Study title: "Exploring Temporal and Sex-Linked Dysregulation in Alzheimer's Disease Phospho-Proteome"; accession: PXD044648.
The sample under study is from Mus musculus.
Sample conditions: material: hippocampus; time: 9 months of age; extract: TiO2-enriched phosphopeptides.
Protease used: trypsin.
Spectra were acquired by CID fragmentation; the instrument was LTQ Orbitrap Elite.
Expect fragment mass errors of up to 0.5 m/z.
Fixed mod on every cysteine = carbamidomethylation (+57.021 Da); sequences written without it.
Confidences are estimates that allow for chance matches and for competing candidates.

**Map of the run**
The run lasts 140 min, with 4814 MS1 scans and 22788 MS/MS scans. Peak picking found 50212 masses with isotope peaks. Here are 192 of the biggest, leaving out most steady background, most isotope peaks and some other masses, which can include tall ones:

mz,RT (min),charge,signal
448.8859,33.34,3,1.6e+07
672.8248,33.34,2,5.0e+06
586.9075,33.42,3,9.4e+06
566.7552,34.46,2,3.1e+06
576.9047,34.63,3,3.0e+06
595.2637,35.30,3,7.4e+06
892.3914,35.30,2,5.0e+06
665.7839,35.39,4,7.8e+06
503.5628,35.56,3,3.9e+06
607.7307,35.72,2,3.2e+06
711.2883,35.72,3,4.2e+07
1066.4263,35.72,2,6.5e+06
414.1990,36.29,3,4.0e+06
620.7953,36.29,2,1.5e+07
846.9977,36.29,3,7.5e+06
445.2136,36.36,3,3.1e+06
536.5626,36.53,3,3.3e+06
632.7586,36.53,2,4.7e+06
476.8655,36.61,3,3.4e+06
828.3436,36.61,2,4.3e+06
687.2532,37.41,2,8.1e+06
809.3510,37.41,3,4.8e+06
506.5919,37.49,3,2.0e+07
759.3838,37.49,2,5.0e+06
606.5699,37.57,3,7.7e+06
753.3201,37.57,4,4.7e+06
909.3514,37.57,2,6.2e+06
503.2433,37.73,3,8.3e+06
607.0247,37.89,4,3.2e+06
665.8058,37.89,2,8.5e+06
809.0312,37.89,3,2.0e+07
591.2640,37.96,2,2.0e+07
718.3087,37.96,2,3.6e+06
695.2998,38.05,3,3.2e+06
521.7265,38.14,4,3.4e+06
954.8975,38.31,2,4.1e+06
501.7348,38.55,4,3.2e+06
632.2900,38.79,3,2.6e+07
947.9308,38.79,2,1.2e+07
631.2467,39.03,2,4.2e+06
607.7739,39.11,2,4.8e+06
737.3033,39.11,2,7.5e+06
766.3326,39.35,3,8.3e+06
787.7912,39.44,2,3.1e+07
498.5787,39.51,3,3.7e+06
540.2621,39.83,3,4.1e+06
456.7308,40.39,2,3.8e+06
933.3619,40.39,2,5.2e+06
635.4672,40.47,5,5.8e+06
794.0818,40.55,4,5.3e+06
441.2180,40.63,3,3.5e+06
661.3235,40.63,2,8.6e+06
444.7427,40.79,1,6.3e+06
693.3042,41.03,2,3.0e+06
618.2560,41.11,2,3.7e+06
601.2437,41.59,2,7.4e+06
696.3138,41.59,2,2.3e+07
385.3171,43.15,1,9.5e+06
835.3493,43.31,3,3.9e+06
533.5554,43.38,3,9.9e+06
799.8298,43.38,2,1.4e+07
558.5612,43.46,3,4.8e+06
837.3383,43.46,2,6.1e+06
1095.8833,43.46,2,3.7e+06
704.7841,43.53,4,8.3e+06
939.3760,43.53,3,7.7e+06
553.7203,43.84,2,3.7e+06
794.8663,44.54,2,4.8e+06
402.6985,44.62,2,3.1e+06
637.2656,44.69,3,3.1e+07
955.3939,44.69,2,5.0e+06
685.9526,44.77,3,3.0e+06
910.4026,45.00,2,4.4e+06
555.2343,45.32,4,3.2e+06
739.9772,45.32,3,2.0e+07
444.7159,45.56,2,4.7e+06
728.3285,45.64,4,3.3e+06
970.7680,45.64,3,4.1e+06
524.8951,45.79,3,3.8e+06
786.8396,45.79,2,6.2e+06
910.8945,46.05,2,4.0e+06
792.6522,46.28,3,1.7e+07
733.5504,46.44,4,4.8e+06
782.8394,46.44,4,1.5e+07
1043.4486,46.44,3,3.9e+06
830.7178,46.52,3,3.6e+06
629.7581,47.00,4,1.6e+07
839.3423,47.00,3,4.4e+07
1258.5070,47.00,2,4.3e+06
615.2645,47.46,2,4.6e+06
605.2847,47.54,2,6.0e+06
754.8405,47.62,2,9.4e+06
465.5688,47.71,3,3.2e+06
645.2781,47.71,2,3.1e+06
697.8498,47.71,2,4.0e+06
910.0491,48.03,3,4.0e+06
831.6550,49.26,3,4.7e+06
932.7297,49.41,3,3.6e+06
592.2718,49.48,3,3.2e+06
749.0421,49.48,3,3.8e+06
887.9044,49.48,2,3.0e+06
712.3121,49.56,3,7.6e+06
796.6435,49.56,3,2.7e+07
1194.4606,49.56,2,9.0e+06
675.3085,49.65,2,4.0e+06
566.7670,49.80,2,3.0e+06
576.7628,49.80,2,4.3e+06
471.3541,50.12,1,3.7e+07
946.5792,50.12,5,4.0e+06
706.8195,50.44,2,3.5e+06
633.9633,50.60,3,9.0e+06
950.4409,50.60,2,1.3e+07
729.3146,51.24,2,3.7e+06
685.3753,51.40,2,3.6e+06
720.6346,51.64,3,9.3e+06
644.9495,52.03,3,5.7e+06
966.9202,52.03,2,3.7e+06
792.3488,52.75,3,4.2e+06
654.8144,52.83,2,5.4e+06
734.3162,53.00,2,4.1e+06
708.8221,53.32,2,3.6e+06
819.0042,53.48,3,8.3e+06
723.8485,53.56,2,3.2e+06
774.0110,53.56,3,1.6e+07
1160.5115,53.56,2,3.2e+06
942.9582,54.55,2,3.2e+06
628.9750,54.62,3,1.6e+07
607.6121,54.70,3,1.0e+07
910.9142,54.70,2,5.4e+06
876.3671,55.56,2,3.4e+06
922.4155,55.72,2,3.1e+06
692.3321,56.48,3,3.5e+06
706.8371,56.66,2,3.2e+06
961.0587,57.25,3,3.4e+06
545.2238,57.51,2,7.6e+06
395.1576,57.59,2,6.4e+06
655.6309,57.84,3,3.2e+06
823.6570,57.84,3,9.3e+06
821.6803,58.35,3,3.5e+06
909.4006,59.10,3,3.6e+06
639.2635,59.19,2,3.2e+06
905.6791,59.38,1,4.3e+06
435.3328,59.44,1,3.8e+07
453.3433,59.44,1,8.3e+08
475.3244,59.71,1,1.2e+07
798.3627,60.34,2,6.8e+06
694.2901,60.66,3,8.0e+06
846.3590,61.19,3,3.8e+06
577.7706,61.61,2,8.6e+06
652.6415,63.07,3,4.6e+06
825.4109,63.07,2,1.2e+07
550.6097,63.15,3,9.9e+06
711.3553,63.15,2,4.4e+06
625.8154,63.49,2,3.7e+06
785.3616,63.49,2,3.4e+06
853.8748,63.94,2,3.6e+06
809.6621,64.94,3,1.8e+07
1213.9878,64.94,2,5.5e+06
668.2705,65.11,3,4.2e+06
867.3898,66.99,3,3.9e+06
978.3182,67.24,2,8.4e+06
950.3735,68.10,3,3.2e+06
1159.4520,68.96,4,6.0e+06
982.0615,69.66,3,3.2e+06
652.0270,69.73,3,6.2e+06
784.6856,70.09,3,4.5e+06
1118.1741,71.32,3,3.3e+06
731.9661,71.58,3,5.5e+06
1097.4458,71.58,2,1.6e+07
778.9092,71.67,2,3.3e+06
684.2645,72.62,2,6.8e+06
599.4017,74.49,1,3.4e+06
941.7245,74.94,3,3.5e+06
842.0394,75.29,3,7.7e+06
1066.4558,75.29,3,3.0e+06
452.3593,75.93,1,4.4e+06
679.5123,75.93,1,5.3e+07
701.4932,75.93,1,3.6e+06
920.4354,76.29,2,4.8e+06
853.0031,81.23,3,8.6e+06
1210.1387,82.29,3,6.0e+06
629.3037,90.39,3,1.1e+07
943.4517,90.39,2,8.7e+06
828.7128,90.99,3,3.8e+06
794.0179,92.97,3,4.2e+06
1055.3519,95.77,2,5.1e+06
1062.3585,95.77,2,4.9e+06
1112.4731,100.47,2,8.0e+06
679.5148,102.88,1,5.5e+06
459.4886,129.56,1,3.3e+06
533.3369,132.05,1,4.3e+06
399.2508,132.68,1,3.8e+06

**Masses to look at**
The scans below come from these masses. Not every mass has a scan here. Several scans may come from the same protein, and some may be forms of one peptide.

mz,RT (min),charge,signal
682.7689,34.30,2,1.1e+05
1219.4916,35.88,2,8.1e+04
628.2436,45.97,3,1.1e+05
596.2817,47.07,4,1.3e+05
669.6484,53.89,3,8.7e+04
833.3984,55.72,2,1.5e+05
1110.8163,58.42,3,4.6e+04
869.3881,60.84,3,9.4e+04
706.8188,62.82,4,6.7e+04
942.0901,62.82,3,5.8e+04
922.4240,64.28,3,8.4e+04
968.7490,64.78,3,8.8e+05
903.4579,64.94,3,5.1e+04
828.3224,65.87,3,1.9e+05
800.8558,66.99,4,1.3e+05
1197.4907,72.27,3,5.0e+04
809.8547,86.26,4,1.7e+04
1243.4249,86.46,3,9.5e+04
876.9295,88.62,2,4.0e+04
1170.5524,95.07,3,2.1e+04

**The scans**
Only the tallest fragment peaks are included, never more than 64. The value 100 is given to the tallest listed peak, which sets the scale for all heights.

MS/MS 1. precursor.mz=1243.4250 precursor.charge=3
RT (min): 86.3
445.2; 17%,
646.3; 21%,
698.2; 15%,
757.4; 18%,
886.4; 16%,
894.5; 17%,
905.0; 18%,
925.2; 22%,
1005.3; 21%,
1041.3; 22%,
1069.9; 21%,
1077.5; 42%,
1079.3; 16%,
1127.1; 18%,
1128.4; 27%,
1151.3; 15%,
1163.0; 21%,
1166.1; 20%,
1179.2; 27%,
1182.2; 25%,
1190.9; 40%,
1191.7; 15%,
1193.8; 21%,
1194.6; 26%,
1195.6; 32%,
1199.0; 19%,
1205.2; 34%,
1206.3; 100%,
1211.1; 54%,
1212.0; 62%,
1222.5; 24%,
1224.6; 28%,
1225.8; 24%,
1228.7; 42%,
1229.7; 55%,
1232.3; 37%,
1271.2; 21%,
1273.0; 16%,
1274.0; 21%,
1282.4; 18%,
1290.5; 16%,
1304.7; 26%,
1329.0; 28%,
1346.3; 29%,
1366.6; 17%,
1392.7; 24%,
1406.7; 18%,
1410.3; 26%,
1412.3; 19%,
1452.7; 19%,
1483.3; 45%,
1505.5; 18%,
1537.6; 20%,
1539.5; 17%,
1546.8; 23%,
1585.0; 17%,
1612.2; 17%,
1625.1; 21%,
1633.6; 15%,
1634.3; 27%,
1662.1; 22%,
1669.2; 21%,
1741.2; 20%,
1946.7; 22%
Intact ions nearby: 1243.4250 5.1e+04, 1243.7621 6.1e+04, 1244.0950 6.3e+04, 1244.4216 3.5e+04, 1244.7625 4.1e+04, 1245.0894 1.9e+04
Match: VYS[+79.9663]LPDGTFS[+79.9663]SEEDEEDEEEEEEEEEEEET [outside chance] / VYS[+79.9663]LPDGTFSS[+79.9663]EEDEEDEEEEEEEEEEEET [outside chance] / VYSLPDGTFS[+79.9663]S[+79.9663]EEDEEDEEEEEEEEEEEET [outside chance] / VYSLPDGT[+79.9663]FS[+79.9663]SEEDEEDEEEEEEEEEEEET [outside chance]
Source protein: Eukaryotic translation initiation factor 3 subunit D (Eif3d, O70194), if the peptide is right
Annotation, assuming the first: 1211.1 [precursor-H3PO4+++]; 1224.6 [b20++]; 1410.3 [y11]; 1304.7 [b22-H3PO4++]; 1005.3 [y8-H2O]; 445.2 [b4-H3PO4]; 1539.5 [y12]; 894.5 [y7]

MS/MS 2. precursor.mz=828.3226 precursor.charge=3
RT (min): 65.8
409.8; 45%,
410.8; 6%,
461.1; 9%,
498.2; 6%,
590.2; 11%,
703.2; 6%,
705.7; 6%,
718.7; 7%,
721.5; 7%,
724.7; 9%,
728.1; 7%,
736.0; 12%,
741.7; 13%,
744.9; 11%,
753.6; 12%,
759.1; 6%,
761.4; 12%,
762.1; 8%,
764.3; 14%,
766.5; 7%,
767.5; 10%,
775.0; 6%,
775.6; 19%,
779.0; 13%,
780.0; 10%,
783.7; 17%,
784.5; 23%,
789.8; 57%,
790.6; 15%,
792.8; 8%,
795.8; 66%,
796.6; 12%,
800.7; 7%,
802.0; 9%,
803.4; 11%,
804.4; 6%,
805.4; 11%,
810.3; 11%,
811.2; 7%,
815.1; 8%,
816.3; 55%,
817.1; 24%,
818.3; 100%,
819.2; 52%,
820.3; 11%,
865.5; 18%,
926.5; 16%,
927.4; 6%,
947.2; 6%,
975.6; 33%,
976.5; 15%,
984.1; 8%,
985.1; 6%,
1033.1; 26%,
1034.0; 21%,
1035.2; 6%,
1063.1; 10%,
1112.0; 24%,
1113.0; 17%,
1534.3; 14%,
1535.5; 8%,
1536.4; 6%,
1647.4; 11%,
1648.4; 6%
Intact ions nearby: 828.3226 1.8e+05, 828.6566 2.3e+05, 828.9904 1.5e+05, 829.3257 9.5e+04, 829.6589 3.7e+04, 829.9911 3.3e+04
Match: EMGTDGYSDS[+79.9663]EHYLPMEGQTR [uncertain] / EMGTDGYS[+79.9663]DSEHYLPMEGQTR [outside chance]
Source protein: Voltage-dependent P/Q-type calcium channel subunit alpha-1A (Cacna1a, P97445)
Annotation, assuming the first: 818.3 [y7]; 795.8 [precursor-H3PO4+++]; 816.3 [y14-H3PO4++]; 819.2 [y7 isotope]; 409.8 [y7++]; 975.6 [y16++]; 1033.1 [y17++]; 1112.0 [y19++]; 784.5 [b14-H3PO4++]; 865.5 [y14++]; 926.5 [y16-H3PO4++]; 764.3 [y12++]; 741.7 [y19+++]; 590.2 [y5]; 1063.1 [y19-H3PO4++]; 461.1 [y4]; 984.1 [y17-H3PO4++]; 728.1 [b13-H3PO4++]; 721.5 [y6]; 703.2 [y6-H2O]

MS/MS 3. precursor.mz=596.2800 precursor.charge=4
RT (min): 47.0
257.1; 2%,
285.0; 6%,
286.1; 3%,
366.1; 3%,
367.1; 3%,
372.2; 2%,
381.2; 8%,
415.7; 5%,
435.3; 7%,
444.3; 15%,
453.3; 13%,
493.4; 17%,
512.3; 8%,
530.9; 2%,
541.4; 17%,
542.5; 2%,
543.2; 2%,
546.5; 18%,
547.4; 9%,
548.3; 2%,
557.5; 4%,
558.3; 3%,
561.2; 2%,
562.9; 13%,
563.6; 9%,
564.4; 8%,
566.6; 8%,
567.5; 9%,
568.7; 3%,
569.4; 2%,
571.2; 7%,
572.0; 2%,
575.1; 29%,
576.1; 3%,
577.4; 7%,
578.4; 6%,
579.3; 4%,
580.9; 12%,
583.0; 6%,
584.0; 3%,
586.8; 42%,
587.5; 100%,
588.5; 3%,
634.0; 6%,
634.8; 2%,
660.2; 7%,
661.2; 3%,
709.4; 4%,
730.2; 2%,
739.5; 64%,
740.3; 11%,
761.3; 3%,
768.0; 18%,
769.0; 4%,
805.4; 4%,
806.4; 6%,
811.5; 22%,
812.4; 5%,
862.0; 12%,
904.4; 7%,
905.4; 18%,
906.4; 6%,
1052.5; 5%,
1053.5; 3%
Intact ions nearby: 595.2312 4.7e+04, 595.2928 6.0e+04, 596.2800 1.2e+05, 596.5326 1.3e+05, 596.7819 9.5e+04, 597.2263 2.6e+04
Match: DKTESVTSGPLSPEGS[+79.9663]PSKSPSK [uncertain] / DKTESVTSGPLS[+79.9663]PEGSPSKSPSK [outside chance] / DKTESVTSGPLSPEGSPSKS[+79.9663]PSK [outside chance]
Source protein: Beta-adducin (Add2, Q9QYB8)
Annotation, assuming the first: 739.5 [y14++]; 575.1 [y17+++]; 811.5 [y16++]; 546.5 [y5]; 768.0 [y15++]; 905.4 [b9]; 493.4 [y14+++ or y10-H3PO4++]; 541.4 [y16+++]; 453.3 [b9++]; 862.0 [y17++]; 547.4 [y5 isotope]; 381.2 [b7++]; 512.3 [y15+++]; 660.2 [b6]; 906.4 [b9 isotope]; 661.2 [b6 isotope]; 761.3 [b7]; 543.2 [b5-H2O]; 561.2 [b5]

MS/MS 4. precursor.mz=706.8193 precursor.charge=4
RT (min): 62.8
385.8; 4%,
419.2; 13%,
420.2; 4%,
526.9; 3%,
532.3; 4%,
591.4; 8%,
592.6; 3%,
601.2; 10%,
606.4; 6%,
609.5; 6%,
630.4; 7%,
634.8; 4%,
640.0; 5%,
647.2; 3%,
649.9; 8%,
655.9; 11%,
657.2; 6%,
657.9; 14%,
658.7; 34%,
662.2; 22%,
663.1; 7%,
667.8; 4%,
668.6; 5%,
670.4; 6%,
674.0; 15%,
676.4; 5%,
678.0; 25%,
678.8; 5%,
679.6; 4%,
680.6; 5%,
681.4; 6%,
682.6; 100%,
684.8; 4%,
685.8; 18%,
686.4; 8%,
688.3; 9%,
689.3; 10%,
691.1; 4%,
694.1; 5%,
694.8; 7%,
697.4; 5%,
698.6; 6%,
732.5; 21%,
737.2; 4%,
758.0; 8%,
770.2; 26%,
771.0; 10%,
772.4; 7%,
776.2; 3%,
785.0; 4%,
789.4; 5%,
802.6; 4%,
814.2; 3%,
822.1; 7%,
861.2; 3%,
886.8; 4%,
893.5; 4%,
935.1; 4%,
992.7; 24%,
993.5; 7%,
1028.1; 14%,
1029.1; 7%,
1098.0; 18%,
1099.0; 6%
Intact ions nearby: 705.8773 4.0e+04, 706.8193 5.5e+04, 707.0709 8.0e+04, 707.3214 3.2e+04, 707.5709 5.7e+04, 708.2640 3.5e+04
Match: LPVHVYEVDEEADKDEDAAS[+79.9663]LGSQK [probable]
Source protein: Dedicator of cytokinesis protein 9 (Dock9, Q8BIK4)
Annotation: 682.6 [precursor-H3PO4++++]; 770.2 [y7 or b21-H3PO4+++]; 992.7 [b17++]; 662.2 [b17+++]; 732.5 [b20-H3PO4+++]; 1098.0 [b20-H3PO4++]; 685.8 [b18+++]; 1028.1 [b18++]; 419.2 [y4]; 655.9 [b11++ or y12-H2O++]; 601.2 [y6-H3PO4 or y11++]; 758.0 [y14++]; 420.2 [y4 isotope]; 532.3 [y5]; 886.8 [y16++]

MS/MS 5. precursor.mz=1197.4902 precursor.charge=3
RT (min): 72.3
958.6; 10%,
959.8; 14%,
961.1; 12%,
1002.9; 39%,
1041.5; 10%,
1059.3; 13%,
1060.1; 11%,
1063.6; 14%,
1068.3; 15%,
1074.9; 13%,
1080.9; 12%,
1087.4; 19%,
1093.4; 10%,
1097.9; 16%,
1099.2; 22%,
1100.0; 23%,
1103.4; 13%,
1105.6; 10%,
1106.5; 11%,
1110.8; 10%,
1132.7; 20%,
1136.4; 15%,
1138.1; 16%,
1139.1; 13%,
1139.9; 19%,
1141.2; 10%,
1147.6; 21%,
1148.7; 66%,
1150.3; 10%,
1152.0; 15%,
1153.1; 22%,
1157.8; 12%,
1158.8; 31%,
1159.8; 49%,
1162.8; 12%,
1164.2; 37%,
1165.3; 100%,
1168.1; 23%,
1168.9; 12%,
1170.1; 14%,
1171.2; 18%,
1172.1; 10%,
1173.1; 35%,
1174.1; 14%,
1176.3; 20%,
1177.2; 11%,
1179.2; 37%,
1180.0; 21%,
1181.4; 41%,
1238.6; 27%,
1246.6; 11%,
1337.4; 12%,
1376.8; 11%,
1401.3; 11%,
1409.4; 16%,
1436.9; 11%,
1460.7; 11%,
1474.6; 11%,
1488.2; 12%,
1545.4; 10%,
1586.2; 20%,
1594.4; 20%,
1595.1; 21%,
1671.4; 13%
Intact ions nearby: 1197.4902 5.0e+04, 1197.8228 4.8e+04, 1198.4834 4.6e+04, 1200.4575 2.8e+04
Match: [+42.0106]-AAM[+15.9949]APGGGGSGSGVNPFLS[+79.9663]DSDEDDDEVAATEDRR [outside chance] / [+42.0106]-AAM[+15.9949]APGGGGSGSGVNPFLSDS[+79.9663]DEDDDEVAATEDRR [outside chance] / CGSGSGESSGFSQGGSGQGRSSRGGQQGS[+79.9663]FSGQTSGR [outside chance]
Source protein: RAB11-binding protein RELCH (Relch, Q148V7), if the peptide is right
Annotation, assuming the first: 1165.3 [precursor-H3PO4+++]; 1159.8 [y34+++]; 1181.4 [y20++]; 1002.9 [y17++]; 1238.6 [y21++]; 1460.7 [y27++]

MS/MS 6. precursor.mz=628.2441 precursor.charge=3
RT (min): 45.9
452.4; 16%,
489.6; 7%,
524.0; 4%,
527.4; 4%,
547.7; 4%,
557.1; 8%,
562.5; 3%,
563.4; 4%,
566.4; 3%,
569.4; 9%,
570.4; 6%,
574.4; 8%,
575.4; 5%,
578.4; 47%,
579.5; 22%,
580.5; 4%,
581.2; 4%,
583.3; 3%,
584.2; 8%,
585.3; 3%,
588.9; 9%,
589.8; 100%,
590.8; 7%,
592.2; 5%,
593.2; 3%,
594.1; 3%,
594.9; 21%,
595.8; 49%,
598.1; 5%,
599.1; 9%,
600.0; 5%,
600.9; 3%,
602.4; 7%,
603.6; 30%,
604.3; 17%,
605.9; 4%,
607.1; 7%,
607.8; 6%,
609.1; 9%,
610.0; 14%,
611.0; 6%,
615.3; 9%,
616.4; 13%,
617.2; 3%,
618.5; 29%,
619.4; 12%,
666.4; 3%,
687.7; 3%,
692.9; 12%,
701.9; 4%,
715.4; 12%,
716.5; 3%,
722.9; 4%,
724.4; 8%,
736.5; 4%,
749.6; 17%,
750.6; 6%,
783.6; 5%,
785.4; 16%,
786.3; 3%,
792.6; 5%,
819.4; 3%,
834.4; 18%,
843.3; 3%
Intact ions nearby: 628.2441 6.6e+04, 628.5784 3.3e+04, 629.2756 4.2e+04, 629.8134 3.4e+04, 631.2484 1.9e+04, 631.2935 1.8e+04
Match: NTS[+79.9663]AS[+79.9663]DEDERLSVGSR [favoured]
Source protein: Isoform 2 of Leucine-rich repeat flightless-interacting protein 1 (Lrrfip1, Q3UZ39-2) (or a close relative), if the peptide is right
Annotation: 595.8 [precursor-H3PO4+++]; 618.5 [y6]; 834.4 [y14++]; 785.4 [y14-H3PO4++]; 452.4 [y8++]; 619.4 [y6 isotope]; 715.4 [y12++]; 584.2 [b10-H3PO4++]

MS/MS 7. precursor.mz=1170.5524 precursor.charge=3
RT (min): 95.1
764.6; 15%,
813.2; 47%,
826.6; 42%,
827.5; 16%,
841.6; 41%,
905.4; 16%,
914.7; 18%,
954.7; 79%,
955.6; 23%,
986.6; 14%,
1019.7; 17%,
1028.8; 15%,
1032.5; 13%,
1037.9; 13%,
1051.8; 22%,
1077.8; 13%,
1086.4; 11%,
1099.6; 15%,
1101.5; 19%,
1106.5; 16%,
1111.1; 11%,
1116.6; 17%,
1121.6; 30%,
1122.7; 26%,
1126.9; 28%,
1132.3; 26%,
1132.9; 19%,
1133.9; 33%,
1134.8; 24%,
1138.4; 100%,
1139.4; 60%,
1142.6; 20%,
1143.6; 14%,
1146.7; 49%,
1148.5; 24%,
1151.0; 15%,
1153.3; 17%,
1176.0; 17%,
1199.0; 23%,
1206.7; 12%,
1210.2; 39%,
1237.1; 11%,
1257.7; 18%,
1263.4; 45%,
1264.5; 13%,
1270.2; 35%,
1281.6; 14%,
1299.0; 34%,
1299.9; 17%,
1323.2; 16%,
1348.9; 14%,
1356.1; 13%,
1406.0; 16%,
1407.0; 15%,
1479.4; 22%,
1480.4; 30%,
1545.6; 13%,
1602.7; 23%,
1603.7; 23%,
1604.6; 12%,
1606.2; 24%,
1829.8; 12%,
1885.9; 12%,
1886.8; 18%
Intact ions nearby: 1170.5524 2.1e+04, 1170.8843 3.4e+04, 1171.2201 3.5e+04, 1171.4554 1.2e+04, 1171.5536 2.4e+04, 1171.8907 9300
Match: GLEPGVFTLAEEDDEPEGPPGS[+79.9663]PGPEPQTVLLR [probable]
Source protein: Anoctamin-8 (Ano8, Q6PB70)
Annotation: 1138.4 [precursor-H3PO4+++]; 954.7 [y18++]; 813.2 [y15++]; 1263.4 [y23++]; 826.6 [y7]; 841.6 [y16++]; 1299.0 [y24++]; 1133.9 [y21++]; 1606.2 [y30++]; 1602.7 [b15]; 1603.7 [b15 isotope]; 1199.0 [y22++]; 1479.4 [y27++]; 914.7 [b9]; 827.5 [y7 isotope]; 1406.0 [y26++ or b28-H3PO4++]; 1885.9 [b18]; 1206.7 [y11]

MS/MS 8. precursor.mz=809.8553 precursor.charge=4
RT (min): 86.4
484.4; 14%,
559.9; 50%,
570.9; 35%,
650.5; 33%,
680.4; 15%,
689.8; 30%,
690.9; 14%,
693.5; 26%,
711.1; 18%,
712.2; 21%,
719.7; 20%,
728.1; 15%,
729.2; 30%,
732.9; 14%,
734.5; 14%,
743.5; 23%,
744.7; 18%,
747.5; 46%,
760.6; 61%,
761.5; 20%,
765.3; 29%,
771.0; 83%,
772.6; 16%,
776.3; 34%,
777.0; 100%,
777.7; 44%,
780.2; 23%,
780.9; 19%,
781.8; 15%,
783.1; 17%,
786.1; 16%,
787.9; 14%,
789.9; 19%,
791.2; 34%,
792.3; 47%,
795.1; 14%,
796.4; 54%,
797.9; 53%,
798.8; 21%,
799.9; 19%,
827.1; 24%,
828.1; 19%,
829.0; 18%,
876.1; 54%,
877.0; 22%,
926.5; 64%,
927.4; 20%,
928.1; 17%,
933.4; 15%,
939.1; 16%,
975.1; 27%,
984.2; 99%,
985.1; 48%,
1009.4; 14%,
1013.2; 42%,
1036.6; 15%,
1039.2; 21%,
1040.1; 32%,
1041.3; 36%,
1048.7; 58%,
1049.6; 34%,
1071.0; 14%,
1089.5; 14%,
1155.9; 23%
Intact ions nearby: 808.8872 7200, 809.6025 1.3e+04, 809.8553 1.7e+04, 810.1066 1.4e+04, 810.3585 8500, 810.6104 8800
Match: QDS[+79.9663]DSDVVDVEDTEQDFIGEDHPVVIPR with an M+1 precursor [uncertain] / QDSDS[+79.9663]DVVDVEDTEQDFIGEDHPVVIPR with an M+1 precursor [outside chance]
Source protein: Calmodulin-regulated spectrin-associated protein 1 (Camsap1, A2AHC3)
Annotation, assuming the first: 984.2 [y17++]; 771.0 [y20+++]; 926.5 [y16++ or b8]; 1048.7 [y18++]; 876.1 [y15++]; 1041.3 [b9]; 729.2 [b7-H3PO4]; 827.1 [b7]; 1155.9 [y20++]; 711.1 [b6-NH3]; 728.1 [b6]; 680.4 [y6]; 484.4 [y4]

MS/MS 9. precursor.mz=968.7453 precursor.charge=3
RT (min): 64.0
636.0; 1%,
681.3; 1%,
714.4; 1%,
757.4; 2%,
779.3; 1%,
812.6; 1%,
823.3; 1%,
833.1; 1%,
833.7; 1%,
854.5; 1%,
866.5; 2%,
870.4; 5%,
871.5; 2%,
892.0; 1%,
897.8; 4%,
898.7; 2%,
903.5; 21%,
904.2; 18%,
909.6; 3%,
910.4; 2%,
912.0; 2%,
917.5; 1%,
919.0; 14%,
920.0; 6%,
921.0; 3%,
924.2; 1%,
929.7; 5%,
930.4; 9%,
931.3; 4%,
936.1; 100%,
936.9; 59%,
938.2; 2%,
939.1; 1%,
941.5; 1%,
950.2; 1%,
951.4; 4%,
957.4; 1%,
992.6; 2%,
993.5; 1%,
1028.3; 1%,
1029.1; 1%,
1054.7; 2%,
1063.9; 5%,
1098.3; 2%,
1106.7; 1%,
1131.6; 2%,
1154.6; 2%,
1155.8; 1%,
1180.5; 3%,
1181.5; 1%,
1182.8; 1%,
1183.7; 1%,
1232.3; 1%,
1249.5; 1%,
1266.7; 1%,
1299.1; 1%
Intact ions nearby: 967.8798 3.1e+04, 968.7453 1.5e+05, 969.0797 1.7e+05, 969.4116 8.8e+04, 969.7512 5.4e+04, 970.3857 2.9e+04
Match: LPVHVYEVDEEADKDEDAAS[+79.9663]LGS[+79.9663]QK [secure]
Source protein: Dedicator of cytokinesis protein 9 (Dock9, Q8BIK4)
Annotation: 936.1 [precursor-H3PO4+++]; 903.5 [y8-H2O]; 904.2 [y8-NH3]; 1063.9 [b19++]; 870.4 [b15++]; 992.6 [b17++]

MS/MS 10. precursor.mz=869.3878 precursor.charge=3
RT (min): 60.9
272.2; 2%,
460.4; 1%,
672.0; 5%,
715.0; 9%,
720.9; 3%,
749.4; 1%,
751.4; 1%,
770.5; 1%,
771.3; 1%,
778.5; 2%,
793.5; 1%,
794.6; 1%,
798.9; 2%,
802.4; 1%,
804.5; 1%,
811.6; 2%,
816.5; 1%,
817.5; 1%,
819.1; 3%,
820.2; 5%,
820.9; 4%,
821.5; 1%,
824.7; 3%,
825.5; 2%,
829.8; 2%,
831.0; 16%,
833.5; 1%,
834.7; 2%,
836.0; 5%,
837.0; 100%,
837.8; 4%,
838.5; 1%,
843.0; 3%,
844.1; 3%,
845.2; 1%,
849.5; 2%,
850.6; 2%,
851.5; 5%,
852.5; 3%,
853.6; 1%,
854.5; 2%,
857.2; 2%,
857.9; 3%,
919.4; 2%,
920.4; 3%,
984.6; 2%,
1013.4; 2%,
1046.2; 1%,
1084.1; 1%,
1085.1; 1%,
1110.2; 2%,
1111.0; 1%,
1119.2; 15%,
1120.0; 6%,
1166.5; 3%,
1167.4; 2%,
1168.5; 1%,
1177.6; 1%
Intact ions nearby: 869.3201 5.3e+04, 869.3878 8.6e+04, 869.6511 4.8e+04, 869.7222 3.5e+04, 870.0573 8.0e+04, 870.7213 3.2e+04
Match: RPLAPEEEEDAGCRDLESLS[+79.9663]PR [probable] / RPLAPEEEEDAGCRDLES[+79.9663]LSPR [outside chance]
Source protein: Protein FAM131B (Fam131b, Q3TY60)
Annotation, assuming the first: 837.0 [precursor-H3PO4+++]; 1119.2 [b20-H3PO4++]; 715.0 [y19-H3PO4+++]; 672.0 [y12-H3PO4++]; 843.0 [y14++]; 1166.5 [b10]; 720.9 [y12++]; 984.6 [b17++]

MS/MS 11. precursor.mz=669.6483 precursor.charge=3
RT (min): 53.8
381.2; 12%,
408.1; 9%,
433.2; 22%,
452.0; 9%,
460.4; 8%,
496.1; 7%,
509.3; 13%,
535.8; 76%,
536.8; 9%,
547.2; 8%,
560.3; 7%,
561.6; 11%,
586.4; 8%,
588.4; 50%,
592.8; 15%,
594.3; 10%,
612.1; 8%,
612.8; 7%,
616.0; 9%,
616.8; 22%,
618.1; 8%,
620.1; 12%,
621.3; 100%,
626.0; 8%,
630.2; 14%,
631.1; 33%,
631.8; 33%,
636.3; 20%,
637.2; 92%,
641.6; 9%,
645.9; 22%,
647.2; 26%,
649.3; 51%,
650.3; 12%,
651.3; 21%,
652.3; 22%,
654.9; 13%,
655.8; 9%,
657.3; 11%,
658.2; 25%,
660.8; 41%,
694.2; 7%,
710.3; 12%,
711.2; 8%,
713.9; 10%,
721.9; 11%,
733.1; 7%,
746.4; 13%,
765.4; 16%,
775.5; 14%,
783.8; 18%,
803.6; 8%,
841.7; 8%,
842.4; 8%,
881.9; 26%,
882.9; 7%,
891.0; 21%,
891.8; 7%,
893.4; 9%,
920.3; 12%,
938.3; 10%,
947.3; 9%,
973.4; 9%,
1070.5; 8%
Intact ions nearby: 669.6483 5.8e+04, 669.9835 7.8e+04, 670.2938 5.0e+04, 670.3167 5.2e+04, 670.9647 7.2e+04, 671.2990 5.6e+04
Match: IIPQEELNS[+79.9663]PTSAPSSEK [uncertain] / IIPQEELNSPTS[+79.9663]APSSEK [outside chance]
Source protein: Membrane-associated guanylate kinase, WW and PDZ domain-containing protein 2 (Magi2, Q9WVQ1)
Annotation, assuming the first: 637.2 [precursor-H3PO4+++]; 535.8 [y10++]; 649.3 [y12++]; 881.9 [b17-H3PO4++ or y16-H2O++]; 433.2 [y4-NH3]; 891.0 [y16++]; 710.3 [b6]; 713.9 [y13++]; 947.3 [y17++]; 1070.5 [y10]; 547.2 [y5]; 618.1 [y6]

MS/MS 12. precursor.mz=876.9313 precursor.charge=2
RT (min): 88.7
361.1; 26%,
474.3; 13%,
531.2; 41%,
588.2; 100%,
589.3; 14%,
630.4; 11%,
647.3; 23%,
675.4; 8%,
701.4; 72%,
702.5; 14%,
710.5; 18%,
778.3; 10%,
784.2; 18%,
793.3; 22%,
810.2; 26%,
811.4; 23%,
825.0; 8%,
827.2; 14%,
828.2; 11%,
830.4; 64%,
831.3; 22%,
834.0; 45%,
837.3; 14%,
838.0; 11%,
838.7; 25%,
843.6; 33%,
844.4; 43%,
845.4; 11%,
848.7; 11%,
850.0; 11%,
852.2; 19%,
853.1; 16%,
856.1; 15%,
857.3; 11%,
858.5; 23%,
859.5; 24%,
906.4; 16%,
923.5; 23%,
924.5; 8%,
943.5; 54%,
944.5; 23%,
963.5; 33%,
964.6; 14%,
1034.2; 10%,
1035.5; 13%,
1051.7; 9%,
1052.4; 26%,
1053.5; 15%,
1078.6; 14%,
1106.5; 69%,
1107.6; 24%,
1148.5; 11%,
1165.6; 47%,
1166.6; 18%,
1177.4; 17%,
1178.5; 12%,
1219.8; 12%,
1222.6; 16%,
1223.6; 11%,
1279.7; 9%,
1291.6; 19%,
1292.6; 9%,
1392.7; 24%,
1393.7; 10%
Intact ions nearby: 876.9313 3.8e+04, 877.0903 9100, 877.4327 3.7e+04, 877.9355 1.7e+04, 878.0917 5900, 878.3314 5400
Match: DAFQNAYLELGGLGER [secure]
Source protein: Sodium/potassium-transporting ATPase subunit alpha-1 (Atp1a1, Q8VDN2)
Annotation: 588.2 [y6]; 701.4 [y7]; 1106.5 [y10]; 830.4 [y8]; 943.5 [y9]; 1165.6 [b10]; 531.2 [y5]; 1052.4 [b9]; 361.1 [y3]; 810.2 [b7]; 1392.7 [b13]; 1107.6 [y10 isotope]; 647.3 [b6]; 923.5 [b8]; 944.5 [y9 isotope]; 793.3 [b7-NH3]; 831.3 [y8 isotope]; 1291.6 [y12]; 1166.6 [b10 isotope]; 710.5 [y13++]; 1222.6 [b11]; 906.4 [b8-NH3]; 1053.5 [b9 isotope]; 702.5 [y7 isotope]; 474.3 [y4]; 1035.5 [b9-NH3]; 1223.6 [b11 isotope]; 1148.5 [b10-NH3]; 1393.7 [b13 isotope]; 1279.7 [b12]; 1292.6 [y12 isotope]; 924.5 [b8 isotope]

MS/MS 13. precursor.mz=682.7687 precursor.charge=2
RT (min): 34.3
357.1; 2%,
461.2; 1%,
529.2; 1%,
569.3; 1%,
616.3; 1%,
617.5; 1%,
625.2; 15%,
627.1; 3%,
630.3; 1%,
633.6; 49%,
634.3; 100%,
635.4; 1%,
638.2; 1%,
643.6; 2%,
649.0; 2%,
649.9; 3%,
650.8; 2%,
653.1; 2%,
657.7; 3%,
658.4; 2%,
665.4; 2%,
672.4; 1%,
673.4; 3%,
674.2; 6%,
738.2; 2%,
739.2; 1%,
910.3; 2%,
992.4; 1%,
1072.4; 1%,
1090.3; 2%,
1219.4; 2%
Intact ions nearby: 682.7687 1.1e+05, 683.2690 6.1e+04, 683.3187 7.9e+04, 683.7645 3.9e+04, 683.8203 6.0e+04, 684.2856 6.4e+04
Match: none found

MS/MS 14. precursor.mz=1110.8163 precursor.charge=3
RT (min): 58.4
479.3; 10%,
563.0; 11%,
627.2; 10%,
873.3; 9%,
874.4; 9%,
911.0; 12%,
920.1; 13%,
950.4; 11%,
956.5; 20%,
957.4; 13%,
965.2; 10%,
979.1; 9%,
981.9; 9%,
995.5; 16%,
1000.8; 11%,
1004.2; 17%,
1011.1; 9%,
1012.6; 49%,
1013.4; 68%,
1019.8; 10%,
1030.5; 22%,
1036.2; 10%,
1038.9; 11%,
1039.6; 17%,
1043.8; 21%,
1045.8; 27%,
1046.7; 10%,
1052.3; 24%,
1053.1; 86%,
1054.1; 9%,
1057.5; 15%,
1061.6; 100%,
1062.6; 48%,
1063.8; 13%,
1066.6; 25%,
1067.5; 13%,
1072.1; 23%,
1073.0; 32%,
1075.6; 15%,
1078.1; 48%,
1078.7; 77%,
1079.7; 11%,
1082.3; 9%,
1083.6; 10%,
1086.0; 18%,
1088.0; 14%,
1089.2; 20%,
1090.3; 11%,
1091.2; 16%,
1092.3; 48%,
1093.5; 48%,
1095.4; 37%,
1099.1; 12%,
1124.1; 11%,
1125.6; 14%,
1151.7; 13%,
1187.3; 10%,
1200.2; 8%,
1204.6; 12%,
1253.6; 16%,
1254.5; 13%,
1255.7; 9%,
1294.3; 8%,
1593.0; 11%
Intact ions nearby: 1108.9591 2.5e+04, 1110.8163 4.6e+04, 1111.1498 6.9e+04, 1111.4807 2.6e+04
Match: GEGES[+79.9663]PPVNGTDEAAGATGDAIEPAPPSQEAEAK with an M+1 precursor [outside chance] / GEGESPPVNGTDEAAGAT[+79.9663]GDAIEPAPPSQEAEAK with an M+1 precursor [outside chance]
Source protein: MARCKS-related protein (Marcksl1, P28667), if the peptide is right
Annotation, assuming the first: 1078.1 [precursor-H3PO4+++]; 956.5 [y9]; 1253.6 [y12]; 920.1 [y19++]; 1254.5 [y12 isotope]; 957.4 [y9 isotope]; 1038.9 [b22++]; 563.0 [y11++]; 1187.3 [b26-H3PO4++ or b25++]

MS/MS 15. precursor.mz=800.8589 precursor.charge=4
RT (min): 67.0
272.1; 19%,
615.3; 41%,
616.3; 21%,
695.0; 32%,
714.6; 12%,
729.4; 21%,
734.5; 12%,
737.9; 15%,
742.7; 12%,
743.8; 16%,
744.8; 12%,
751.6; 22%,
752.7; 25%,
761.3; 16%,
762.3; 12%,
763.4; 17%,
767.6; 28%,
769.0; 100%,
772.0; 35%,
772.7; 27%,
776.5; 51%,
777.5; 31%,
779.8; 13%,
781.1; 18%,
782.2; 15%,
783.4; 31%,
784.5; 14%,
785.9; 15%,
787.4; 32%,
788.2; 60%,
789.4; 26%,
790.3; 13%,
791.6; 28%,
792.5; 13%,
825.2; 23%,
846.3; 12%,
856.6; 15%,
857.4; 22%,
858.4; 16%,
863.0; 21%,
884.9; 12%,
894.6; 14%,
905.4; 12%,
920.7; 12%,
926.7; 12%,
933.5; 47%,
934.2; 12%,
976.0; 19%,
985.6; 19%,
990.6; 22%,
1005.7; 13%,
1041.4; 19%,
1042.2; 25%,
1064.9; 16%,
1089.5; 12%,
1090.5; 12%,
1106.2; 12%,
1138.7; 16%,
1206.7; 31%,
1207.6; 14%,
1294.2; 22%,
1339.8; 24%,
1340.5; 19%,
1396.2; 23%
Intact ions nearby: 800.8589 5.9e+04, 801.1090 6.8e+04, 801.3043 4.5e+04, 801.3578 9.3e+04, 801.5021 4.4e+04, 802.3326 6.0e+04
Match: VDNSSLTGESEPQTRS[+79.9663]PDFTNENPLETR [favoured] / VDNSSLTGESEPQT[+79.9663]RSPDFTNENPLETR [outside chance]
Source protein: Sodium/potassium-transporting ATPase subunit alpha-1 (Atp1a1, Q8VDN2), if the peptide is right
Annotation, assuming the first: 776.5 [precursor-H3PO4++++]; 933.5 [b17++]; 615.3 [y5]; 695.0 [y17+++]; 751.6 [y13-H3PO4++]; 990.6 [b10]; 729.4 [y6]; 1041.4 [y17++]; 1064.9 [b19++]; 737.9 [y18+++]; 714.6 [b14-H2O++]; 884.9 [b16++ or b17-H3PO4++]; 1106.2 [y18++ or b20-H2O++]

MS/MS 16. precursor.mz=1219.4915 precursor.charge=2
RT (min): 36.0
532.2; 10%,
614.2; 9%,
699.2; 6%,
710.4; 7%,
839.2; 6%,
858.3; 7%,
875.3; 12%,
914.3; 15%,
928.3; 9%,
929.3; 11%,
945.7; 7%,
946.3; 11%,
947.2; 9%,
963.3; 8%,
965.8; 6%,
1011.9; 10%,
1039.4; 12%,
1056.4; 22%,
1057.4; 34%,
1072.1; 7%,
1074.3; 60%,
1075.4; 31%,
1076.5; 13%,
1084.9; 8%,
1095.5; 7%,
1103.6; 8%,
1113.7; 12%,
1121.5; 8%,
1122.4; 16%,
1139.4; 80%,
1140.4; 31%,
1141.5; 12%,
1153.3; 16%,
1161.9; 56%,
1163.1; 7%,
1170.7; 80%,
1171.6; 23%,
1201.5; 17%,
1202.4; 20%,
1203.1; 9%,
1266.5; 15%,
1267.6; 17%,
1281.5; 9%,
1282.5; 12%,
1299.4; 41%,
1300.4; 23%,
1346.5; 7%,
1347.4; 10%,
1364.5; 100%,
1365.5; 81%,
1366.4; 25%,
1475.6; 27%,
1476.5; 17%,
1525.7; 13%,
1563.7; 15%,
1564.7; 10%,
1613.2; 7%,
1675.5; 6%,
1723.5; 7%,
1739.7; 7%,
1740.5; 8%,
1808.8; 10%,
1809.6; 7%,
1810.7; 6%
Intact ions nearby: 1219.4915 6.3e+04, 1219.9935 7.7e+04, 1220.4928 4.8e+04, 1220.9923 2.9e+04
Match: DGGGENTDEAQPQPQSQS[+79.9663]PSSNK [favoured] / DGGGENTDEAQPQPQSQSPSS[+79.9663]NK [outside chance] / DGGGENTDEAQPQPQSQSPS[+79.9663]SNK [outside chance]
Source protein: Serine/threonine-protein phosphatase 2A 56 kDa regulatory subunit (Ppp2r5d, Q7TNL5)
Annotation, assuming the first: 1364.5 [y12]; 1365.5 [y12 isotope]; 1170.7 [precursor-H3PO4++]; 1139.4 [y10]; 1074.3 [b11]; 1161.9 [y22++]; 1299.4 [b13]; 1057.4 [b11-NH3]; 1140.4 [y10 isotope]; 1075.4 [b11 isotope]; 1475.6 [y13-NH3]; 1300.4 [b13 isotope]; 1056.4 [b11-H2O]; 1267.6 [y11]; 1476.5 [y13-NH3 isotope]; 1122.4 [y10-NH3]; 1153.3 [b12-H2O or y22-H2O++]; 1266.5 [y12-H3PO4]; 1563.7 [y14]; 914.3 [y8]; 1282.5 [b13-NH3]; 875.3 [b9]; 929.3 [b10-NH3]; 946.3 [b10]; 1564.7 [y14 isotope]; 532.2 [y5]; 1808.8 [b18-H3PO4]; 1347.4 [y12-NH3]; 1011.9 [y18++]; 928.3 [b10-H2O]; 1281.5 [b13-H2O]; 614.2 [b7-NH3]; 1740.5 [b17 isotope]; 1121.5 [y10-H2O]; 1739.7 [b17]; 1346.5 [y12-H2O]; 858.3 [b9-NH3]; 1809.6 [b18-H3PO4 isotope]; 699.2 [y6]

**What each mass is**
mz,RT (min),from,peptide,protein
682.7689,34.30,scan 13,unknown,-
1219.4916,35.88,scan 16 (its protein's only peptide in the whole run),DGGGENTDEAQPQPQSQS[+79.9663]PSSNK (site uncertain),Ppp2r5d (rests on one peptide)
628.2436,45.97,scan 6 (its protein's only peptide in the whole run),NTS[+79.9663]AS[+79.9663]DEDERLSVGSR (uncertain),"Lrrfip1 (or a close relative), if the peptide is right (rests on one peptide)"
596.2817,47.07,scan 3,DKTESVTSGPLSPEGS[+79.9663]PSKSPSK (site uncertain),Add2
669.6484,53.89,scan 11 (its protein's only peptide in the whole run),IIPQEELNS[+79.9663]PTSAPSSEK (site uncertain),Magi2 (rests on one peptide)
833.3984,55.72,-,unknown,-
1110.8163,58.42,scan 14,GEGES[+79.9663]PPVNGTDEAAGATGDAIEPAPPSQEAEAK with an M+1 precursor (only a guess),"Marcksl1, if the peptide is right"
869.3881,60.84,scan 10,RPLAPEEEEDAGCRDLESLS[+79.9663]PR (site uncertain),Fam131b
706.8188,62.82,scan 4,LPVHVYEVDEEADKDEDAAS[+79.9663]LGSQK,Dock9
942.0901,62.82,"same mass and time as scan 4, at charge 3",LPVHVYEVDEEADKDEDAAS[+79.9663]LGSQK,Dock9
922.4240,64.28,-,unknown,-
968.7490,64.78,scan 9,LPVHVYEVDEEADKDEDAAS[+79.9663]LGS[+79.9663]QK,Dock9
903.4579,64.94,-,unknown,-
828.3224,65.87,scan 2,EMGTDGYSDS[+79.9663]EHYLPMEGQTR (site uncertain),Cacna1a
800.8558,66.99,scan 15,VDNSSLTGESEPQTRS[+79.9663]PDFTNENPLETR (uncertain),"Atp1a1, if the peptide is right"
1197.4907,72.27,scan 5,[+42.0106]-AAM[+15.9949]APGGGGSGSGVNPFLS[+79.9663]DSDEDDDEVAATEDRR (only a guess),"Relch, if the peptide is right"
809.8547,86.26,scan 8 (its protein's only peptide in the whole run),QDS[+79.9663]DSDVVDVEDTEQDFIGEDHPVVIPR with an M+1 precursor (site uncertain),Camsap1 (rests on one peptide)
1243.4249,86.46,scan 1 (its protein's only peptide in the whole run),VYS[+79.9663]LPDGTFS[+79.9663]SEEDEEDEEEEEEEEEEEET (only a guess),"Eif3d, if the peptide is right (rests on one peptide)"
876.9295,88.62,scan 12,DAFQNAYLELGGLGER,Atp1a1
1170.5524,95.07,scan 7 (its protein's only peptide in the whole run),GLEPGVFTLAEEDDEPEGPPGS[+79.9663]PGPEPQTVLLR,Ano8 (rests on one peptide)